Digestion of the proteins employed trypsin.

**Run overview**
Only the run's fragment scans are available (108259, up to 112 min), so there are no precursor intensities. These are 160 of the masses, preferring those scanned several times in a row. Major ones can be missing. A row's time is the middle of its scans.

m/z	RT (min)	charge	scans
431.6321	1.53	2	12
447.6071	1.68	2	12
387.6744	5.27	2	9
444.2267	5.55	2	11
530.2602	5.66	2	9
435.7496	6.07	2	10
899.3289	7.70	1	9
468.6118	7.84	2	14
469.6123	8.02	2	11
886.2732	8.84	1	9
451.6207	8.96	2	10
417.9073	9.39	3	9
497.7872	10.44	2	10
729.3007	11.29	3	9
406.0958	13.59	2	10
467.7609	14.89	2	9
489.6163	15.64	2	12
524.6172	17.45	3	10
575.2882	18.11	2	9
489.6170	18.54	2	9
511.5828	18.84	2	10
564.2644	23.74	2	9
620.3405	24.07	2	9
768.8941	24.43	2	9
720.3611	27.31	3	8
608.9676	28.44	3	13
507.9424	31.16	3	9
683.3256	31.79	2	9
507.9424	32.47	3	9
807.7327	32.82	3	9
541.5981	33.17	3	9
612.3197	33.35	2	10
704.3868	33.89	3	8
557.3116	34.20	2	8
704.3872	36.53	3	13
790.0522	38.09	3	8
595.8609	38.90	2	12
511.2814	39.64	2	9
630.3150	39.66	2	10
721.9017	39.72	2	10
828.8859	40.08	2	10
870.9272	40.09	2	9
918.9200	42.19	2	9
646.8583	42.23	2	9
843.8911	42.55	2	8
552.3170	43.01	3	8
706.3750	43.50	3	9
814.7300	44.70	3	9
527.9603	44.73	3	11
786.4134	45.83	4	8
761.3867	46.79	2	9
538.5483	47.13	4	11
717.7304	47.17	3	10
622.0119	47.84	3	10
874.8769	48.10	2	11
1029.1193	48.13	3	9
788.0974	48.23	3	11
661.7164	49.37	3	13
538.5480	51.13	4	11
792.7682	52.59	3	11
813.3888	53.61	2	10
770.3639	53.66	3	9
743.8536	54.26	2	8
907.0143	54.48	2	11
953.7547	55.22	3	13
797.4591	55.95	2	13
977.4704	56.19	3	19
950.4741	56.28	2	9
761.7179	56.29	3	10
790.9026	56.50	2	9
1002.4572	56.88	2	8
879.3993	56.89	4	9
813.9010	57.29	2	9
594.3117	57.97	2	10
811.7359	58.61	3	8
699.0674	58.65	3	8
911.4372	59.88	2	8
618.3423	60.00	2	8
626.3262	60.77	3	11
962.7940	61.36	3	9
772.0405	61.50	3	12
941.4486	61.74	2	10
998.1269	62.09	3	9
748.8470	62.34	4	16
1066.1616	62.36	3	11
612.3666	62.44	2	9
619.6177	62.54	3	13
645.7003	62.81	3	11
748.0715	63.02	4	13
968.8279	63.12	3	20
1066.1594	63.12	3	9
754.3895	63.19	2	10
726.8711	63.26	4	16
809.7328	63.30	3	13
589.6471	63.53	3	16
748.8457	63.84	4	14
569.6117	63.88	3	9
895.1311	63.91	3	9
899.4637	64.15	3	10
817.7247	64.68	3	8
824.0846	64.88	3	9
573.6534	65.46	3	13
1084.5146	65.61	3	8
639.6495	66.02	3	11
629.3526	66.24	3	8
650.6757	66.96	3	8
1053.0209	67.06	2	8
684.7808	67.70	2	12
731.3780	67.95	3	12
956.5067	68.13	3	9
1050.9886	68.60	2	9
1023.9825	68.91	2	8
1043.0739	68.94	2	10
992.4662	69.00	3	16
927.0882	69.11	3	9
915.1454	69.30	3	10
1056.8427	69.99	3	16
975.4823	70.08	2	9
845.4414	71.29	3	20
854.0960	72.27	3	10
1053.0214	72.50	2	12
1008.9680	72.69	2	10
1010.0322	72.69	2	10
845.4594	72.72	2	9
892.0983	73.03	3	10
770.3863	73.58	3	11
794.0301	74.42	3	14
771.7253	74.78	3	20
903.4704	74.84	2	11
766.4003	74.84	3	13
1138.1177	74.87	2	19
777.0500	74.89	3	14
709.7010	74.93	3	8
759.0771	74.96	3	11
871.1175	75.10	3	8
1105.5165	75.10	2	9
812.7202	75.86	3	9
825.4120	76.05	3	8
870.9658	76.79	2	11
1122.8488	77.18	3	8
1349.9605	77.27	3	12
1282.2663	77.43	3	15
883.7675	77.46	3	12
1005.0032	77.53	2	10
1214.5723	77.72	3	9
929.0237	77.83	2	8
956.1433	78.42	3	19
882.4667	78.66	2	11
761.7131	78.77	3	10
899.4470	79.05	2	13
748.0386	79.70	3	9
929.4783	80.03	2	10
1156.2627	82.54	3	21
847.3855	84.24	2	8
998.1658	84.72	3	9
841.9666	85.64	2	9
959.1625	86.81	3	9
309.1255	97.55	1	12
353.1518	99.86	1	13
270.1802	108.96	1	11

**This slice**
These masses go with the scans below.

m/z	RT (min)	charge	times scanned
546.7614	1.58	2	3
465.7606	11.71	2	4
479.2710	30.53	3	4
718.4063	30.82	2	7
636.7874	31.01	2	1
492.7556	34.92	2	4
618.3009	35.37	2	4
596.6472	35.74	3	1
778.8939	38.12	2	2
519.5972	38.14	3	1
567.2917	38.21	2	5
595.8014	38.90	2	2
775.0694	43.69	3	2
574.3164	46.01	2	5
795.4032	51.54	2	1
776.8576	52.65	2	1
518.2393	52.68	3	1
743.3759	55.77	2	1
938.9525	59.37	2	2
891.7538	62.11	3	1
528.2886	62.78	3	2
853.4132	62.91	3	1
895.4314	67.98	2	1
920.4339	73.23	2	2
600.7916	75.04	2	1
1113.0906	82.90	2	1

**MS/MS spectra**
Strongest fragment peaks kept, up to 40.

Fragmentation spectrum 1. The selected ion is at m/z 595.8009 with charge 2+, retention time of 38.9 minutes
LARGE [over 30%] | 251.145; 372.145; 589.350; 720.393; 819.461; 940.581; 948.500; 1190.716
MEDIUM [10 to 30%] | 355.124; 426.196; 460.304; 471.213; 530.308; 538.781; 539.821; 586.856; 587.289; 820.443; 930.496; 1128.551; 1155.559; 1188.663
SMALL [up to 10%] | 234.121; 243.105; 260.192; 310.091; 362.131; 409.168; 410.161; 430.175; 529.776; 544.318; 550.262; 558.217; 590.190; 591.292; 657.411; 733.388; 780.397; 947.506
Peak labels: y2 at 260.192 | y4 at 460.304 | y5 at 589.350 | y6 at 720.393 | y7 at 819.461 | y8 at 948.500 | y9++ at 538.781 | b2 at 243.105 | b3 at 372.145 | b4 at 471.213 | y8-H2O at 930.496 | y9-H2O++ at 529.776 | b3-NH3 at 355.124 | parent-NH3++ at 587.289
Candidates: {"(+57.02)-GQEVMESILK": "80%"}

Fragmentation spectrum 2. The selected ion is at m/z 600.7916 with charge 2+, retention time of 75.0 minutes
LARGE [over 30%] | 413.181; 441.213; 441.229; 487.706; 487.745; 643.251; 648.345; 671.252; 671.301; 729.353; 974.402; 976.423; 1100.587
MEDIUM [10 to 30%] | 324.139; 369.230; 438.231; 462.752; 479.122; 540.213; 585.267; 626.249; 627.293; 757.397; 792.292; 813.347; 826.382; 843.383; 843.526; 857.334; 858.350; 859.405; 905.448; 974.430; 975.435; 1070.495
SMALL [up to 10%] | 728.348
Peak labels: y3 at 441.229 | y4 at 627.293 | y5 at 728.348 | y6 at 843.383 | y7 at 974.430 | y7++ at 487.706 | y6-H2O++ at 413.181
Candidates: {"LIMDTWHWV": "90%"}

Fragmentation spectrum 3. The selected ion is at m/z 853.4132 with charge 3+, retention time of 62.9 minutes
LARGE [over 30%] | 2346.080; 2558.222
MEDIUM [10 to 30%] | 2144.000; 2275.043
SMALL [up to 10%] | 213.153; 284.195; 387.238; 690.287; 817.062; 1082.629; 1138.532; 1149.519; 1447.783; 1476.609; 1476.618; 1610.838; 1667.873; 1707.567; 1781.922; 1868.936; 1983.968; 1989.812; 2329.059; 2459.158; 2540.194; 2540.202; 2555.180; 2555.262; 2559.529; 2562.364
Peak labels: y10 at 1082.629 | y13 at 1447.783 | y14 at 1610.838 | y15 at 1667.873 | y16 at 1781.922 | y17 at 1868.936 | y18 at 1983.968 | y19 at 2144.000 | y20 at 2275.043 | y21 at 2346.080 | y22 at 2459.158 | b3 at 284.195 | b6 at 690.287 | b13 at 1476.618 | y21-NH3 at 2329.059 | parent at 2558.222
Candidates: {"VIAMC(+57.02)DSNGYIHDPNGINLDIVK": "99%"}

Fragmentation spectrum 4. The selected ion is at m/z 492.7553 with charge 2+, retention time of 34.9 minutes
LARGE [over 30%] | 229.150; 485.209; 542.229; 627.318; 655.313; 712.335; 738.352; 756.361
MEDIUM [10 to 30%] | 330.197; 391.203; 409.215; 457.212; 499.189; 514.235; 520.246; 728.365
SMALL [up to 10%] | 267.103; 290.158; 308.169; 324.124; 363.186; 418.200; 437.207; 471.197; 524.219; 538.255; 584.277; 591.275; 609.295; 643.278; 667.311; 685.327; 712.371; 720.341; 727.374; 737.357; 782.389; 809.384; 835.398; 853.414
Peak labels: y2 at 229.150 | y3 at 330.197 | b4 at 485.209 | b5 at 542.229 | b6 at 655.313 | b7 at 756.361 | b8 at 853.414 | b5-H2O at 524.219 | b7-H2O at 738.352 | b8-H2O at 835.398 | b8-H2O++ at 418.200 | a4 at 457.212 | a5 at 514.235 | a6 at 627.318 | a7 at 728.365 | int. HGI at 308.169 | int. EHG at 324.124 | int. HGIT at 409.215 | int. EHGI at 437.207
Candidates: {"AFEHGITPI": "99%"}

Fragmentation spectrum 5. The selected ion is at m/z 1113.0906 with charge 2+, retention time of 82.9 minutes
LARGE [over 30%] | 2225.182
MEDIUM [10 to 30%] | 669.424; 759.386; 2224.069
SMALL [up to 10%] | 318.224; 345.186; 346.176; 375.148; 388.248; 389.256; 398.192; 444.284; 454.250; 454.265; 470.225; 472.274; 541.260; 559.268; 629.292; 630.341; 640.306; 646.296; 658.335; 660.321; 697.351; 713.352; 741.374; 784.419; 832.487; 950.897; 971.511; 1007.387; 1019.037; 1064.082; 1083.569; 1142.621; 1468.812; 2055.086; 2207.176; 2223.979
Peak labels: y4 at 388.248 | y7 at 669.424 | y8 at 832.487 | y10 at 1142.621 | y14++ at 784.419 | y18++ at 971.511 | y19 at 2055.086 | b5 at 472.274 | b7 at 658.335 | b8 at 759.386 | b11 at 1083.569 | y19-H2O++ at 1019.037 | b5-H2O at 454.265 | b8-H2O at 741.374 | a7 at 630.341 | parent at 2225.182 | int. STGE at 375.148
Candidates: {"VALSTGETPNIFYYPAIAGLK": "90%"}

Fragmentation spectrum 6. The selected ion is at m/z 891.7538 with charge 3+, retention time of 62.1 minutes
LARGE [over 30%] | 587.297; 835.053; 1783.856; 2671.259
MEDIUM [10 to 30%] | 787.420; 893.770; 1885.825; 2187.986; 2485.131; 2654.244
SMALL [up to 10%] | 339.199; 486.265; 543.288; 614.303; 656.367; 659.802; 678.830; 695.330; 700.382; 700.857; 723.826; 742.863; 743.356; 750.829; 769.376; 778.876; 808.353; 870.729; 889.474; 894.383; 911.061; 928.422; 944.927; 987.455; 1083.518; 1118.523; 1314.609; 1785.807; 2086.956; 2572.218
Peak labels: y5 at 587.297 | y6 at 700.382 | y7 at 787.420 | y10 at 1118.523 | y12++ at 659.802 | y13++ at 723.826 | y20 at 2187.986 | y23+++ at 835.053 | b4 at 339.199 | b5 at 486.265 | b6 at 543.288 | b7 at 656.367 | b12++ at 614.303 | b14++ at 742.863 | b17 at 1785.807 | b19++ at 987.455 | b20 at 2086.956 | y23-H2O at 2485.131 | b15-H2O++ at 769.376 | b21-H2O++ at 1083.518
Candidates: {"GLPAFGIYGHDVQEADDTSIPEDVK": "99%"}

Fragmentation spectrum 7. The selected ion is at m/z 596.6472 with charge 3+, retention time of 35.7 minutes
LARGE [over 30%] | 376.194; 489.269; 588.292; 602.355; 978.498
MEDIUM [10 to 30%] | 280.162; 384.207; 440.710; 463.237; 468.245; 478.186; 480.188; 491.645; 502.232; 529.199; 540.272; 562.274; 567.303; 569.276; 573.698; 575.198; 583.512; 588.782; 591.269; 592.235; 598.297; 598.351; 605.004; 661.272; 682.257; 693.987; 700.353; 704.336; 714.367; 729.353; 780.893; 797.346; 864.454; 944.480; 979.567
Peak labels: none
Candidates: unassigned

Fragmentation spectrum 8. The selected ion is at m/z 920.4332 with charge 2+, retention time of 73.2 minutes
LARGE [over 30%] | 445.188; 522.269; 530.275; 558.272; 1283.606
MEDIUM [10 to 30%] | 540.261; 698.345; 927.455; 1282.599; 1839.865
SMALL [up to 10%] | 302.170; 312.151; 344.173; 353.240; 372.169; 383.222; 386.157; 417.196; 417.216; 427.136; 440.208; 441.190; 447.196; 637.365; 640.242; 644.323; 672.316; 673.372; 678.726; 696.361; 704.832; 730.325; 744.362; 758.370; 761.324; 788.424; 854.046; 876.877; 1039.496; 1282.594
Peak labels: y4 at 522.269 | y7 at 927.455 | y10 at 1282.599 | y11++ at 698.345 | b4 at 445.188 | b5 at 558.272 | b5-H2O at 540.261 | a4 at 417.196 | a5 at 530.275 | parent at 1839.865 | int. PEEEYL at 761.324 | y10 isotope at 1283.606
Candidates: {"SVEEIPEEEYLPFMK": "90%"}

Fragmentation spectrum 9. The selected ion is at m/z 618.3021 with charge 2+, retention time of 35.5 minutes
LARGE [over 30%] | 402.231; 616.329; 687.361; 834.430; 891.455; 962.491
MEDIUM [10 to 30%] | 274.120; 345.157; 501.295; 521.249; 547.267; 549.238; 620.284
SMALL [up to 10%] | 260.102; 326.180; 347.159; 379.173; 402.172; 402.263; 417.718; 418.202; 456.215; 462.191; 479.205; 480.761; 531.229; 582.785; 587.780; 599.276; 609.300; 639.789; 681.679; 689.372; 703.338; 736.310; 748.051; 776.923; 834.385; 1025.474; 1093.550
Peak labels: y4 at 402.231 | y5 at 501.295 | y6 at 616.329 | y7 at 687.361 | y8 at 834.430 | y8++ at 417.718 | y9 at 891.455 | y10 at 962.491 | y11++ at 547.267 | y12++ at 582.785 | b3 at 274.120 | b4 at 345.157 | b5 at 402.172 | b6 at 549.238 | b7 at 620.284 | b9 at 834.385 | b6-H2O at 531.229 | a6 at 521.249 | parent-H2O++ at 609.300 | int. MAG at 260.102
Candidates: {"AAMAGFADVPGTK": "99%"}

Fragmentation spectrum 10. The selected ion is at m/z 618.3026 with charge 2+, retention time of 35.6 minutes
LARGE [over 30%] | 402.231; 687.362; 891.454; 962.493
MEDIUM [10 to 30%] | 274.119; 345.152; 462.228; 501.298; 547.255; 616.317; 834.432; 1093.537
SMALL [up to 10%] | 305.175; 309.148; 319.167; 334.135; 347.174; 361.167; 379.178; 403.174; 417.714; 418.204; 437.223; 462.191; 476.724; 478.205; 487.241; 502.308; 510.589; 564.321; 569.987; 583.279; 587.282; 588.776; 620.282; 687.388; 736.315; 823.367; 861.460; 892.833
Same precursor as scan 9 and at about the same time. Shared peaks include that scan's y4, y5, y6, y7, y8, y8++, y9 and y10.
Peak labels: y3 at 305.175 | y4 at 402.231 | y5 at 501.298 | y6 at 616.317 | y7 at 687.362 | y8 at 834.432 | y8++ at 417.714 | y9 at 891.454 | y10 at 962.493 | y11 at 1093.537 | b3 at 274.119 | b4 at 345.152 | b7 at 620.282 | y9-H2O++ at 437.223 | int. FAD at 334.135
Candidates: {"AAMAGFADVPGTK": "99%"}

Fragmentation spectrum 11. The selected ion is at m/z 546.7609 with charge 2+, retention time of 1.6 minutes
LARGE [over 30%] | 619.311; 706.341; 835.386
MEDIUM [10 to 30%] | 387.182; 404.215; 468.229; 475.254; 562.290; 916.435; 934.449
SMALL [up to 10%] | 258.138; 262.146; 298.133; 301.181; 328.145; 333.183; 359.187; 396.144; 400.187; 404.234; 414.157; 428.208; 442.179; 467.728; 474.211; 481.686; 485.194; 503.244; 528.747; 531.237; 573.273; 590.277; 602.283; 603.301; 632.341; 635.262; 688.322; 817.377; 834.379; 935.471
Peak labels: y2 at 262.146 | y3 at 333.183 | y4 at 404.215 | y5 at 475.254 | y6 at 562.290 | y7 at 619.311 | y8 at 706.341 | y9 at 835.386 | y10 at 934.449 | y10++ at 467.728 | y11++ at 503.244 | b3 at 258.138 | b4 at 387.182 | b5 at 474.211 | b6 at 531.237 | y7-NH3 at 602.283 | y8-H2O at 688.322 | y9-H2O at 817.377 | y10-H2O at 916.435 | a4 at 359.187
Candidates: {"SAVESGSAAASR": "99%"}

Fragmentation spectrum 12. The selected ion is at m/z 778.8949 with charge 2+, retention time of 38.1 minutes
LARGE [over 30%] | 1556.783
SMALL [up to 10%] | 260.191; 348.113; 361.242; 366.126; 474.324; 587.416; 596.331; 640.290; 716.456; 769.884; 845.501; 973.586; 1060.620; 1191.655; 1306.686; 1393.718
Peak labels: y2 at 260.191 | y3 at 361.242 | y4 at 474.324 | y5 at 587.416 | y6 at 716.456 | y7 at 845.501 | y8 at 973.586 | y9 at 1060.620 | y10 at 1191.655 | y10++ at 596.331 | y11 at 1306.686 | y12 at 1393.718 | b3 at 366.126 | b3-H2O at 348.113 | b11-H2O++ at 640.290 | parent-H2O++ at 769.884 | parent at 1556.783
Candidates: {"YSDMSKEELLTLK": "99%"}

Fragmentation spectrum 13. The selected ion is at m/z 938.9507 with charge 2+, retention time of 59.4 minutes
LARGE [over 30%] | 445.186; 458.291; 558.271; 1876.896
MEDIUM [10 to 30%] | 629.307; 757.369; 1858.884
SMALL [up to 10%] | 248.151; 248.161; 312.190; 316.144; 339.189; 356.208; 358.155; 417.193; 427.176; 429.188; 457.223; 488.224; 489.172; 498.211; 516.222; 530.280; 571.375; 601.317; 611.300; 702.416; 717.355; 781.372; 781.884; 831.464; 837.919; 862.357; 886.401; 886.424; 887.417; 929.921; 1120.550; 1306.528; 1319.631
Peak labels: y2 at 248.161 | y4 at 458.291 | y5 at 571.375 | y6 at 702.416 | y7 at 831.464 | y9 at 1120.550 | y11 at 1319.631 | y13++ at 781.372 | y14++ at 837.919 | b3 at 316.144 | b4 at 445.186 | b5 at 558.271 | b6 at 629.307 | b7 at 757.369 | b8 at 886.424 | b11 at 1306.528 | b4-H2O at 427.176 | b6-H2O at 611.300 | a4 at 417.193 | a5 at 530.280 | a6 at 601.317 | parent at 1876.896 | int. PIT at 312.190 | int. AQEC(+57.02) at 489.172
Candidates: {"SDIEIAQEC(+57.02)EMLPITK": "99%"}

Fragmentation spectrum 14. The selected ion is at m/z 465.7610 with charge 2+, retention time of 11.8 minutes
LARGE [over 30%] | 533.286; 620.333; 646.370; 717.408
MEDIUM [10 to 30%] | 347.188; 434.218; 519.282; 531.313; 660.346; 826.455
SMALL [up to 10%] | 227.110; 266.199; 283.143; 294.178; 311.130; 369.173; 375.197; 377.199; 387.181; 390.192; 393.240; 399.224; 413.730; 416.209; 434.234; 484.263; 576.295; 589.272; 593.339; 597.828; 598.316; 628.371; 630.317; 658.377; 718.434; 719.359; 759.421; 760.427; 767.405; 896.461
Peak labels: y3 at 377.199 | y4 at 434.218 | y5 at 533.286 | y6 at 646.370 | y7 at 717.408 | y4-H2O at 416.209 | int. VGTE at 387.181
Candidates: {"NVALVGTEK": "99%"}

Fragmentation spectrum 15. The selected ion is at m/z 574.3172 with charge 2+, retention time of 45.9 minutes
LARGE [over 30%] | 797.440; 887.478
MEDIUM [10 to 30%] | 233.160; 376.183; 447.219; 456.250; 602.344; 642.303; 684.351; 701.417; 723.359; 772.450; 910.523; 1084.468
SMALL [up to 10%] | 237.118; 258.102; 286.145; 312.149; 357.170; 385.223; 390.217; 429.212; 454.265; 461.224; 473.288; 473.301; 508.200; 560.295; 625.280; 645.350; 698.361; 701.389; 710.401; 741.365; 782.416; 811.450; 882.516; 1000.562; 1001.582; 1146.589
Peak labels: y4 at 473.301 | y5 at 602.344 | y6 at 701.417 | y7 at 772.450 | y8 at 887.478 | y9 at 1000.562 | b3 at 376.183 | b4 at 447.219 | b4-H2O at 429.212 | a2 at 233.160
Candidates: {"FIDAVEQVVK": "99%"}

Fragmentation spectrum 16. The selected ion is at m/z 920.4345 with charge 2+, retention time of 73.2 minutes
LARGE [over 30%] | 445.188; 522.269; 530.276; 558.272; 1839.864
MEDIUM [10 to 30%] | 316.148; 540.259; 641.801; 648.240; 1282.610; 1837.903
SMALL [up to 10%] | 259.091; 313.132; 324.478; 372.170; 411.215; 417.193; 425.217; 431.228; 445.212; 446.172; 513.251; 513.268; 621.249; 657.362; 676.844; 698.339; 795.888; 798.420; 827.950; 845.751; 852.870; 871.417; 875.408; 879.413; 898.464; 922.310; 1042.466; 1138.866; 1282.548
The same precursor as scan 8 and at about the same time. The peaks in common include that scan's b4, b5, y4, y10 and y11++.
Peak labels: y3 at 425.217 | y4 at 522.269 | y6 at 798.420 | y10 at 1282.610 | y10++ at 641.801 | y11++ at 698.339 | b3 at 316.148 | b4 at 445.188 | b5 at 558.272 | b9 at 1042.466 | b5-H2O at 540.259 | a4 at 417.193 | a5 at 530.276 | parent at 1839.864 | int. EE at 259.091 | int. EEI at 372.170
Candidates: {"SVEEIPEEEYLPFMK": "90%"}

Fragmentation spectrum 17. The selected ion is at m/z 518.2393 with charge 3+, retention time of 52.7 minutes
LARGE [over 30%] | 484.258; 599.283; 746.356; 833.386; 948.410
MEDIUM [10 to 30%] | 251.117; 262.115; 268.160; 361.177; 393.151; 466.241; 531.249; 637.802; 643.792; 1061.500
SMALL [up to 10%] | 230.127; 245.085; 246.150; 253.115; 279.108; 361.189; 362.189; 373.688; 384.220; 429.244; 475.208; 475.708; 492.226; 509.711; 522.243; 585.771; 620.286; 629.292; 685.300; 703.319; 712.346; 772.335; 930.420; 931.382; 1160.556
Peak labels: y2 at 246.150 | y4 at 484.258 | y5 at 599.283 | y6 at 746.356 | y6++ at 373.688 | y7 at 833.386 | y8 at 948.410 | y9 at 1061.500 | y9++ at 531.249 | y10 at 1160.556 | y11++ at 637.802 | b3 at 393.151 | b4 at 492.226 | y4-H2O at 466.241 | y8-H2O at 930.420 | y8-NH3 at 931.382 | y9-H2O++ at 522.243 | y11-NH3++ at 629.292 | b4-NH3 at 475.208 | b6-NH3 at 703.319 | a2 at 251.117 | int. FN at 262.115
Candidates: {"MFNVIDSFDTHAR": "99%"}

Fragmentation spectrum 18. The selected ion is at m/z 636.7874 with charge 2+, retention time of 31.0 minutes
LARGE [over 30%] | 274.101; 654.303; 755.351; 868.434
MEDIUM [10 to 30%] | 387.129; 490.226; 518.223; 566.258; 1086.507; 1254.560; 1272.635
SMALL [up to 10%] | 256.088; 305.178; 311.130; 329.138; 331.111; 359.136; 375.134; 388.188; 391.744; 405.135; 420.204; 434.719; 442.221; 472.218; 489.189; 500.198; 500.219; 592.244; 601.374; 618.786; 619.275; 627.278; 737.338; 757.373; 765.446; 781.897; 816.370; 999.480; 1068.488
Peak labels: y3 at 305.178 | y4 at 420.204 | y6 at 654.303 | y7 at 755.351 | y8 at 868.434 | y8++ at 434.719 | y9 at 999.480 | y10 at 1086.507 | b3 at 274.101 | b4 at 405.135 | b5 at 518.223 | b6 at 619.275 | y7-H2O at 737.338 | y10-H2O at 1068.488 | b3-H2O at 256.088 | b4-H2O at 387.129 | b5-H2O at 500.219 | a5 at 490.226
Candidates: {"GESMITSFDGTK": "99%"}

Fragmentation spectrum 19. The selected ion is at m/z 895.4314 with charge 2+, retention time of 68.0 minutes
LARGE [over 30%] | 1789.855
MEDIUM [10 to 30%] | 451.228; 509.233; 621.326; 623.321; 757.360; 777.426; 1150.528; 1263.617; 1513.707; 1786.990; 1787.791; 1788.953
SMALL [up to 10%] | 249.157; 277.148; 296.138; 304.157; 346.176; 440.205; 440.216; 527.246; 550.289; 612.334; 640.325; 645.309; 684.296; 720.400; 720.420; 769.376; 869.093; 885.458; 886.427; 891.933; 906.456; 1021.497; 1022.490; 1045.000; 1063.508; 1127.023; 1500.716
Peak labels: y2 at 304.157 | y3 at 451.228 | y4 at 550.289 | y5 at 621.326 | y6 at 720.400 | y7 at 777.426 | y8 at 906.456 | y9 at 1021.497 | y10 at 1150.528 | y11 at 1263.617 | y13 at 1513.707 | y13++ at 757.360 | b2 at 277.148 | b3 at 440.216 | b4 at 527.246 | b5 at 640.325 | b6 at 769.376 | y11-H2O++ at 623.321 | b4-H2O at 509.233 | a2 at 249.157 | a5 at 612.334 | parent-H2O++ at 886.427 | parent at 1789.855
Candidates: {"YLYSIEDEGVAVFER": "99%"}

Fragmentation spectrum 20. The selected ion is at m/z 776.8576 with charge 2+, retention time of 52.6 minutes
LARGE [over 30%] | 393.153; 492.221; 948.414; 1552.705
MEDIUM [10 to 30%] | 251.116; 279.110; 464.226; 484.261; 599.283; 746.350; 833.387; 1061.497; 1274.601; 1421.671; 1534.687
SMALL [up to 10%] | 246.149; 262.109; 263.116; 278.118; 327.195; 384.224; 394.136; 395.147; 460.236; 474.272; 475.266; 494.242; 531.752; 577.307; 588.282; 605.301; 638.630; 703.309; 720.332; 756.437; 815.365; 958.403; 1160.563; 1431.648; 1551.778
The same neutral mass as scan 17, in a different charge state and at about the same time. The peaks in common include that scan's b4, y4, y5, y6, y7, y8, y9 and y10.
Peak labels: y4 at 484.261 | y5 at 599.283 | y6 at 746.350 | y7 at 833.387 | y8 at 948.414 | y9 at 1061.497 | y10 at 1160.563 | y11 at 1274.601 | y12 at 1421.671 | b2 at 279.110 | b3 at 393.153 | b4 at 492.221 | b5 at 605.301 | b6 at 720.332 | y7-H2O at 815.365 | b5-NH3 at 588.282 | b6-NH3 at 703.309 | a2 at 251.116 | a4 at 464.226 | a5 at 577.307 | parent at 1552.705
Candidates: {"MFNVIDSFDTHAR": "99%"}

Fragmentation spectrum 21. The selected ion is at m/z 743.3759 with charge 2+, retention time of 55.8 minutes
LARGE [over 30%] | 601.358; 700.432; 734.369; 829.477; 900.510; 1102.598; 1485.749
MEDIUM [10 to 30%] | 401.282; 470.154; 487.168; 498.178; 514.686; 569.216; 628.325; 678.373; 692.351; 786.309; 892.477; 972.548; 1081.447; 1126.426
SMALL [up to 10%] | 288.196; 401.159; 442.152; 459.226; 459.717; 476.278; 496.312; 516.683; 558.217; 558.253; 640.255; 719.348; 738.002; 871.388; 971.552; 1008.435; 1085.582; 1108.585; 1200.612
Peak labels: y2 at 288.196 | y3 at 401.282 | y5 at 601.358 | y6 at 700.432 | y7 at 829.477 | y8 at 900.510 | y9 at 971.552 | y10 at 1085.582 | y11 at 1200.612 | b4 at 401.159 | b8 at 786.309 | b5-NH3 at 498.178 | b6-NH3 at 569.216 | b7-NH3 at 640.255 | parent-H2O++ at 734.369 | parent at 1485.749
Candidates: {"VDADNAAEVAELIR": "99%"}

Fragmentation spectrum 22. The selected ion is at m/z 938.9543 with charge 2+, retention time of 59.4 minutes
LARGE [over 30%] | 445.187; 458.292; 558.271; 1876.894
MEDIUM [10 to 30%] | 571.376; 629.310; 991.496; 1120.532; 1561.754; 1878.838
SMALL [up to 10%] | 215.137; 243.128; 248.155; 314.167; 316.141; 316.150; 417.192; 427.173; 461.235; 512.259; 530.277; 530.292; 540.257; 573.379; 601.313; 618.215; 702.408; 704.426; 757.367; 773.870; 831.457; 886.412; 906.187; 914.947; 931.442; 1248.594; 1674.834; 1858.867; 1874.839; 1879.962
The same precursor as scan 13 and at about the same time. Recurring here: that scan's b7, b8, y2, y4, y5, y6, y7 and y9.
Peak labels: y2 at 248.155 | y4 at 458.292 | y5 at 571.376 | y6 at 702.408 | y7 at 831.457 | y8 at 991.496 | y9 at 1120.532 | y10 at 1248.594 | y13 at 1561.754 | y14 at 1674.834 | b3 at 316.150 | b4 at 445.187 | b5 at 558.271 | b6 at 629.310 | b7 at 757.367 | b8 at 886.412 | b4-H2O at 427.173 | b5-H2O at 540.257 | a5 at 530.277 | a6 at 601.313 | parent at 1876.894 | int. IT at 215.137 | int. EIA at 314.167
Candidates: {"SDIEIAQEC(+57.02)EMLPITK": "99%"}

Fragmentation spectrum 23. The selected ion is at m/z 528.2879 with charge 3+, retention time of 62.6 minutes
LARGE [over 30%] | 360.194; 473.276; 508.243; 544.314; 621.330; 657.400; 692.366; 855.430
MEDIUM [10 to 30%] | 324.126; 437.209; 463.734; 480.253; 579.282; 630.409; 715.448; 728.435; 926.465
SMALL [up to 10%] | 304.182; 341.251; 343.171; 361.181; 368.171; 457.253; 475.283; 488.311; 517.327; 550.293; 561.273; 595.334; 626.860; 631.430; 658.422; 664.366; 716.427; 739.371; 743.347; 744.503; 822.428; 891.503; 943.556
Peak labels: none
Candidates: not identified

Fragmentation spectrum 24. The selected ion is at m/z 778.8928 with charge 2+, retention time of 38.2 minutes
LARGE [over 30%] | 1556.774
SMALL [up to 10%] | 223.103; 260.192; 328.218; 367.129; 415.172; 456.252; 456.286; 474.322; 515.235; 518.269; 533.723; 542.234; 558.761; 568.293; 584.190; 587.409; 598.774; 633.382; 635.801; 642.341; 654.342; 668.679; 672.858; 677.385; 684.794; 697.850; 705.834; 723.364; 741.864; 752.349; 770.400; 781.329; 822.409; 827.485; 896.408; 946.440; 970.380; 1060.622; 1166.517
The same precursor as scan 12 and at about the same time. Recurring here: scan 12's y2, y4, y5 and y9.
Peak labels: y2 at 260.192 | y4 at 474.322 | y5 at 587.409 | y9 at 1060.622 | b5 at 584.190 | b8 at 970.380 | b9++ at 542.234 | b10++ at 598.774 | b12++ at 705.834 | y7-H2O at 827.485 | b9-NH3++ at 533.723 | a2 at 223.103 | parent at 1556.774
Candidates: {"YSDMSKEELLTLK": "90%"}

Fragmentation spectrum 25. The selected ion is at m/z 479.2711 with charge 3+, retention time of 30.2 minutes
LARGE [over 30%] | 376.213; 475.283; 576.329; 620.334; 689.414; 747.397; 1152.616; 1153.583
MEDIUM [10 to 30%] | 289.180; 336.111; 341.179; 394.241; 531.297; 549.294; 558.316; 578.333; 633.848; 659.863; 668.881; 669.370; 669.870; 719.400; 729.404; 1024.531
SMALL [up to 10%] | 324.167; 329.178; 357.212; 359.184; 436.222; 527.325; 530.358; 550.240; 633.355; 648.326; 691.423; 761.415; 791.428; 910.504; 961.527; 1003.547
Peak labels: y3 at 289.180 | y4 at 376.213 | y5 at 475.283 | y6 at 576.329 | y7 at 689.414 | y10 at 1024.531 | y11 at 1152.616 | y12++ at 633.355 | y13++ at 668.881 | b7 at 747.397 | b9 at 961.527 | y4-NH3 at 359.184 | y6-H2O at 558.316 | y13-H2O++ at 659.863 | a7 at 719.400 | int. VSAA at 329.178 | int. LKD at 357.212
Candidates: {"VALKDGYLTVSAAK": "99%"}

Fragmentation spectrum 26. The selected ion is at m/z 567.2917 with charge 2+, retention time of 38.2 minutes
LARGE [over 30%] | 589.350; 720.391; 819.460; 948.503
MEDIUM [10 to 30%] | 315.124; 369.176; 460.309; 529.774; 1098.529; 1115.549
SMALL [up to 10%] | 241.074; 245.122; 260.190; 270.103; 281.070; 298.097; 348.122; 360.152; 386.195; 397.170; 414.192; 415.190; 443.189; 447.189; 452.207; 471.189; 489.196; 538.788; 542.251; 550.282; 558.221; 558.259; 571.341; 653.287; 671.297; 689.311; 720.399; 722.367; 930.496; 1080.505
Peak labels: y4 at 460.309 | y5 at 589.350 | y6 at 720.399 | y7 at 819.460 | y8 at 948.503 | y9++ at 538.788 | b3 at 315.124 | b4 at 414.192 | y5-H2O at 571.341 | y8-H2O at 930.496 | y9-H2O++ at 529.774 | b3-NH3 at 298.097 | b4-NH3 at 397.170 | int. MES at 348.122 | int. VMES at 447.189 | int. EVME at 489.196
Candidates: {"GQEVMESILK": "99%"}

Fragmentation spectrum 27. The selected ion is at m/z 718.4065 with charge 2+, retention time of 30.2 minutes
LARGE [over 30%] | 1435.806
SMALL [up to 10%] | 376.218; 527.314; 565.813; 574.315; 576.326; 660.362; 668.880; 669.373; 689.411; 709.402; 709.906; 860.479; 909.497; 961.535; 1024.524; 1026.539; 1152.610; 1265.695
The same neutral mass as scan 25, at another charge and at about the same time. Shared peaks include that scan's b9, y4, y6, y7, y10, y11 and y13++.
Peak labels: y4 at 376.218 | y6 at 576.326 | y7 at 689.411 | y9 at 909.497 | y10 at 1024.524 | y11 at 1152.610 | y12 at 1265.695 | y13++ at 668.880 | b5 at 527.314 | b8 at 860.479 | b9 at 961.535 | b11++ at 574.315 | y13-NH3++ at 660.362 | b11-NH3++ at 565.813 | parent-H2O++ at 709.402 | parent at 1435.806 | parent-H2O++ isotope at 709.906
Candidates: {"VALKDGYLTVSAAK": "99%"}

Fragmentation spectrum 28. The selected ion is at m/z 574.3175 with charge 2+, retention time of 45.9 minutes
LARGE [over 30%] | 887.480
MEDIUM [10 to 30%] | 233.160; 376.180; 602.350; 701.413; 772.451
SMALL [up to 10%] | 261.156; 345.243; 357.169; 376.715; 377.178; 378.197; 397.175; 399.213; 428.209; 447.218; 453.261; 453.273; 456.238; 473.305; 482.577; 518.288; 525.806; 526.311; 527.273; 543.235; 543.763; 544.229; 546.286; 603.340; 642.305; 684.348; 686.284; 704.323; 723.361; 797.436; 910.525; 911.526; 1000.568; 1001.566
The same precursor as scan 15 and at about the same time. The peaks in common include scan 15's b3, b4, y4, y5, y6, y7, y8 and y9.
Peak labels: y3 at 345.243 | y4 at 473.305 | y5 at 602.350 | y6 at 701.413 | y7 at 772.451 | y8 at 887.480 | y9 at 1000.568 | b2 at 261.156 | b3 at 376.180 | b4 at 447.218 | b5 at 546.286 | a2 at 233.160 | a5 at 518.288 | int. AVEQ at 428.209 | int. VEQV at 456.238 | y9 isotope at 1001.566
Candidates: {"FIDAVEQVVK": "99%"}

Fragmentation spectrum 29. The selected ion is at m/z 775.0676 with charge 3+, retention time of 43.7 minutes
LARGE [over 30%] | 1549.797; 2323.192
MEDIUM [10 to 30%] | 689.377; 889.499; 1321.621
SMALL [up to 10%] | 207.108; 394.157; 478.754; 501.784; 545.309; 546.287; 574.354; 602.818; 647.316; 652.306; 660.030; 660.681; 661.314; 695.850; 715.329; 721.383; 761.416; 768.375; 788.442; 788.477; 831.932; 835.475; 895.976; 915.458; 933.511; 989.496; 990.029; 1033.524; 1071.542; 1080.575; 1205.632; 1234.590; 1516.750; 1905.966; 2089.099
Peak labels: y5 at 574.354 | y6 at 689.377 | y7 at 788.442 | y8 at 889.499 | y10++ at 545.309 | y11++ at 602.818 | y13++ at 695.850 | y20 at 2089.099 | y21++ at 1080.575 | b7 at 761.416 | b9 at 933.511 | b12 at 1234.590 | b13 at 1321.621 | b13++ at 661.314 | b15++ at 768.375 | b13-H2O++ at 652.306 | parent at 2323.192
Candidates: {"YALADKVTAGEDSITVDGKEIK": "99%"}

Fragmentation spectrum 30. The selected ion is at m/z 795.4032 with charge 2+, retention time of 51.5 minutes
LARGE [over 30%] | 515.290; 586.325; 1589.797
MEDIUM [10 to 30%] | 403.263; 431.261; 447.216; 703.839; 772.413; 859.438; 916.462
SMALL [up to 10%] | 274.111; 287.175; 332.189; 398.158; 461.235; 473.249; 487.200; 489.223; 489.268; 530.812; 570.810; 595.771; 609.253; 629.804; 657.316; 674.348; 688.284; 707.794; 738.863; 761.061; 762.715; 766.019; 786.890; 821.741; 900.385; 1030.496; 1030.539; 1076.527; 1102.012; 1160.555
Peak labels: y5 at 515.290 | y6 at 586.325 | y7 at 772.413 | y8 at 859.438 | y9 at 916.462 | y10 at 1030.496 | y12++ at 629.804 | y14++ at 738.863 | b3 at 332.189 | b4 at 431.261 | b6 at 674.348 | b6-NH3 at 657.316 | parent-NH3++ at 786.890 | parent at 1589.797
Candidates: {"IAFVENGSWAPTAAR": "99%"}

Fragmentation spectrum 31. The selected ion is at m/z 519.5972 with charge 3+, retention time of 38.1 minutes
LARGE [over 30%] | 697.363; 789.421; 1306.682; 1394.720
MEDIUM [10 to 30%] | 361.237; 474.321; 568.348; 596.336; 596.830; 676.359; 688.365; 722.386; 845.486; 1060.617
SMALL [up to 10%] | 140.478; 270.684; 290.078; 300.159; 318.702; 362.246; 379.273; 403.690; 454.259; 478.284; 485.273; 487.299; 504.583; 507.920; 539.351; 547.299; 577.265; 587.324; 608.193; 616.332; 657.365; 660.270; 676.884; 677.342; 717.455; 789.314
Same neutral mass as scan 12, in a different charge state and at about the same time. Recurring here: scan 12's y3, y4, y7, y9, y10++ and y11.
Peak labels: y3 at 361.237 | y4 at 474.321 | y7 at 845.486 | y8++ at 487.299 | y9 at 1060.617 | y10++ at 596.336 | y11 at 1306.682 | y12++ at 697.363 | y8-H2O++ at 478.284 | y10-H2O++ at 587.324 | y12-H2O++ at 688.365
Candidates: {"YSDMSKEELLTLK": "99%"}

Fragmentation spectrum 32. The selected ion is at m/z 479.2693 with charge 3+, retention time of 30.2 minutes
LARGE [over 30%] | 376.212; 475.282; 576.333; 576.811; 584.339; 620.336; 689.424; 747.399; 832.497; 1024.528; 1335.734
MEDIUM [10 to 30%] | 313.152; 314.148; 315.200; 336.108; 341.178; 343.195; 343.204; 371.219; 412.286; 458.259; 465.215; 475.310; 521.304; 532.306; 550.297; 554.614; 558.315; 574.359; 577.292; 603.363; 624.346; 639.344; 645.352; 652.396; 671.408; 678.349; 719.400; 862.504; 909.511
Same precursor as scan 25 and at about the same time. The peaks in common include scan 25's b7, y4, y5, y6, y7 and y10.
Peak labels: y4 at 376.212 | y5 at 475.282 | y6 at 576.333 | y7 at 689.424 | y9 at 909.511 | y10 at 1024.528 | y11++ at 576.811 | b4 at 412.286 | b6 at 584.339 | b7 at 747.399 | b13++ at 645.352 | y5-NH3 at 458.259 | y6-H2O at 558.315 | y7-H2O at 671.408 | y12-H2O++ at 624.346 | a7 at 719.400
Candidates: {"VALKDGYLTVSAAK": "99%"}

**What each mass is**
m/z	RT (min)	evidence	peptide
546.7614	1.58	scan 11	SAVESGSAAASR
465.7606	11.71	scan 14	NVALVGTEK
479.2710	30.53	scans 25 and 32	VALKDGYLTVSAAK
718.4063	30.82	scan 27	VALKDGYLTVSAAK
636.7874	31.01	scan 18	GESMITSFDGTK
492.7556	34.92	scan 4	AFEHGITPI
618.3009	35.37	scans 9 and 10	AAMAGFADVPGTK
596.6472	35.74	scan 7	not assigned
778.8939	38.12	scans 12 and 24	YSDMSKEELLTLK
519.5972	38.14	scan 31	YSDMSKEELLTLK
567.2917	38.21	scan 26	GQEVMESILK
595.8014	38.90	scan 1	(+57.02)-GQEVMESILK (uncertain)
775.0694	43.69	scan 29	YALADKVTAGEDSITVDGKEIK
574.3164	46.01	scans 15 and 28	FIDAVEQVVK
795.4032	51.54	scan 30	IAFVENGSWAPTAAR
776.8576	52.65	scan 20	MFNVIDSFDTHAR
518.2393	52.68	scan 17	MFNVIDSFDTHAR
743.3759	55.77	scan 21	VDADNAAEVAELIR
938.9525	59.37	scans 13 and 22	SDIEIAQEC(+57.02)EMLPITK
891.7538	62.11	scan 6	GLPAFGIYGHDVQEADDTSIPEDVK
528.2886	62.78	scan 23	not assigned
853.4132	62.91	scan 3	VIAMC(+57.02)DSNGYIHDPNGINLDIVK
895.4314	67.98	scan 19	YLYSIEDEGVAVFER
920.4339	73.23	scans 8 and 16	SVEEIPEEEYLPFMK
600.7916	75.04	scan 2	LIMDTWHWV
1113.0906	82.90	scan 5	VALSTGETPNIFYYPAIAGLK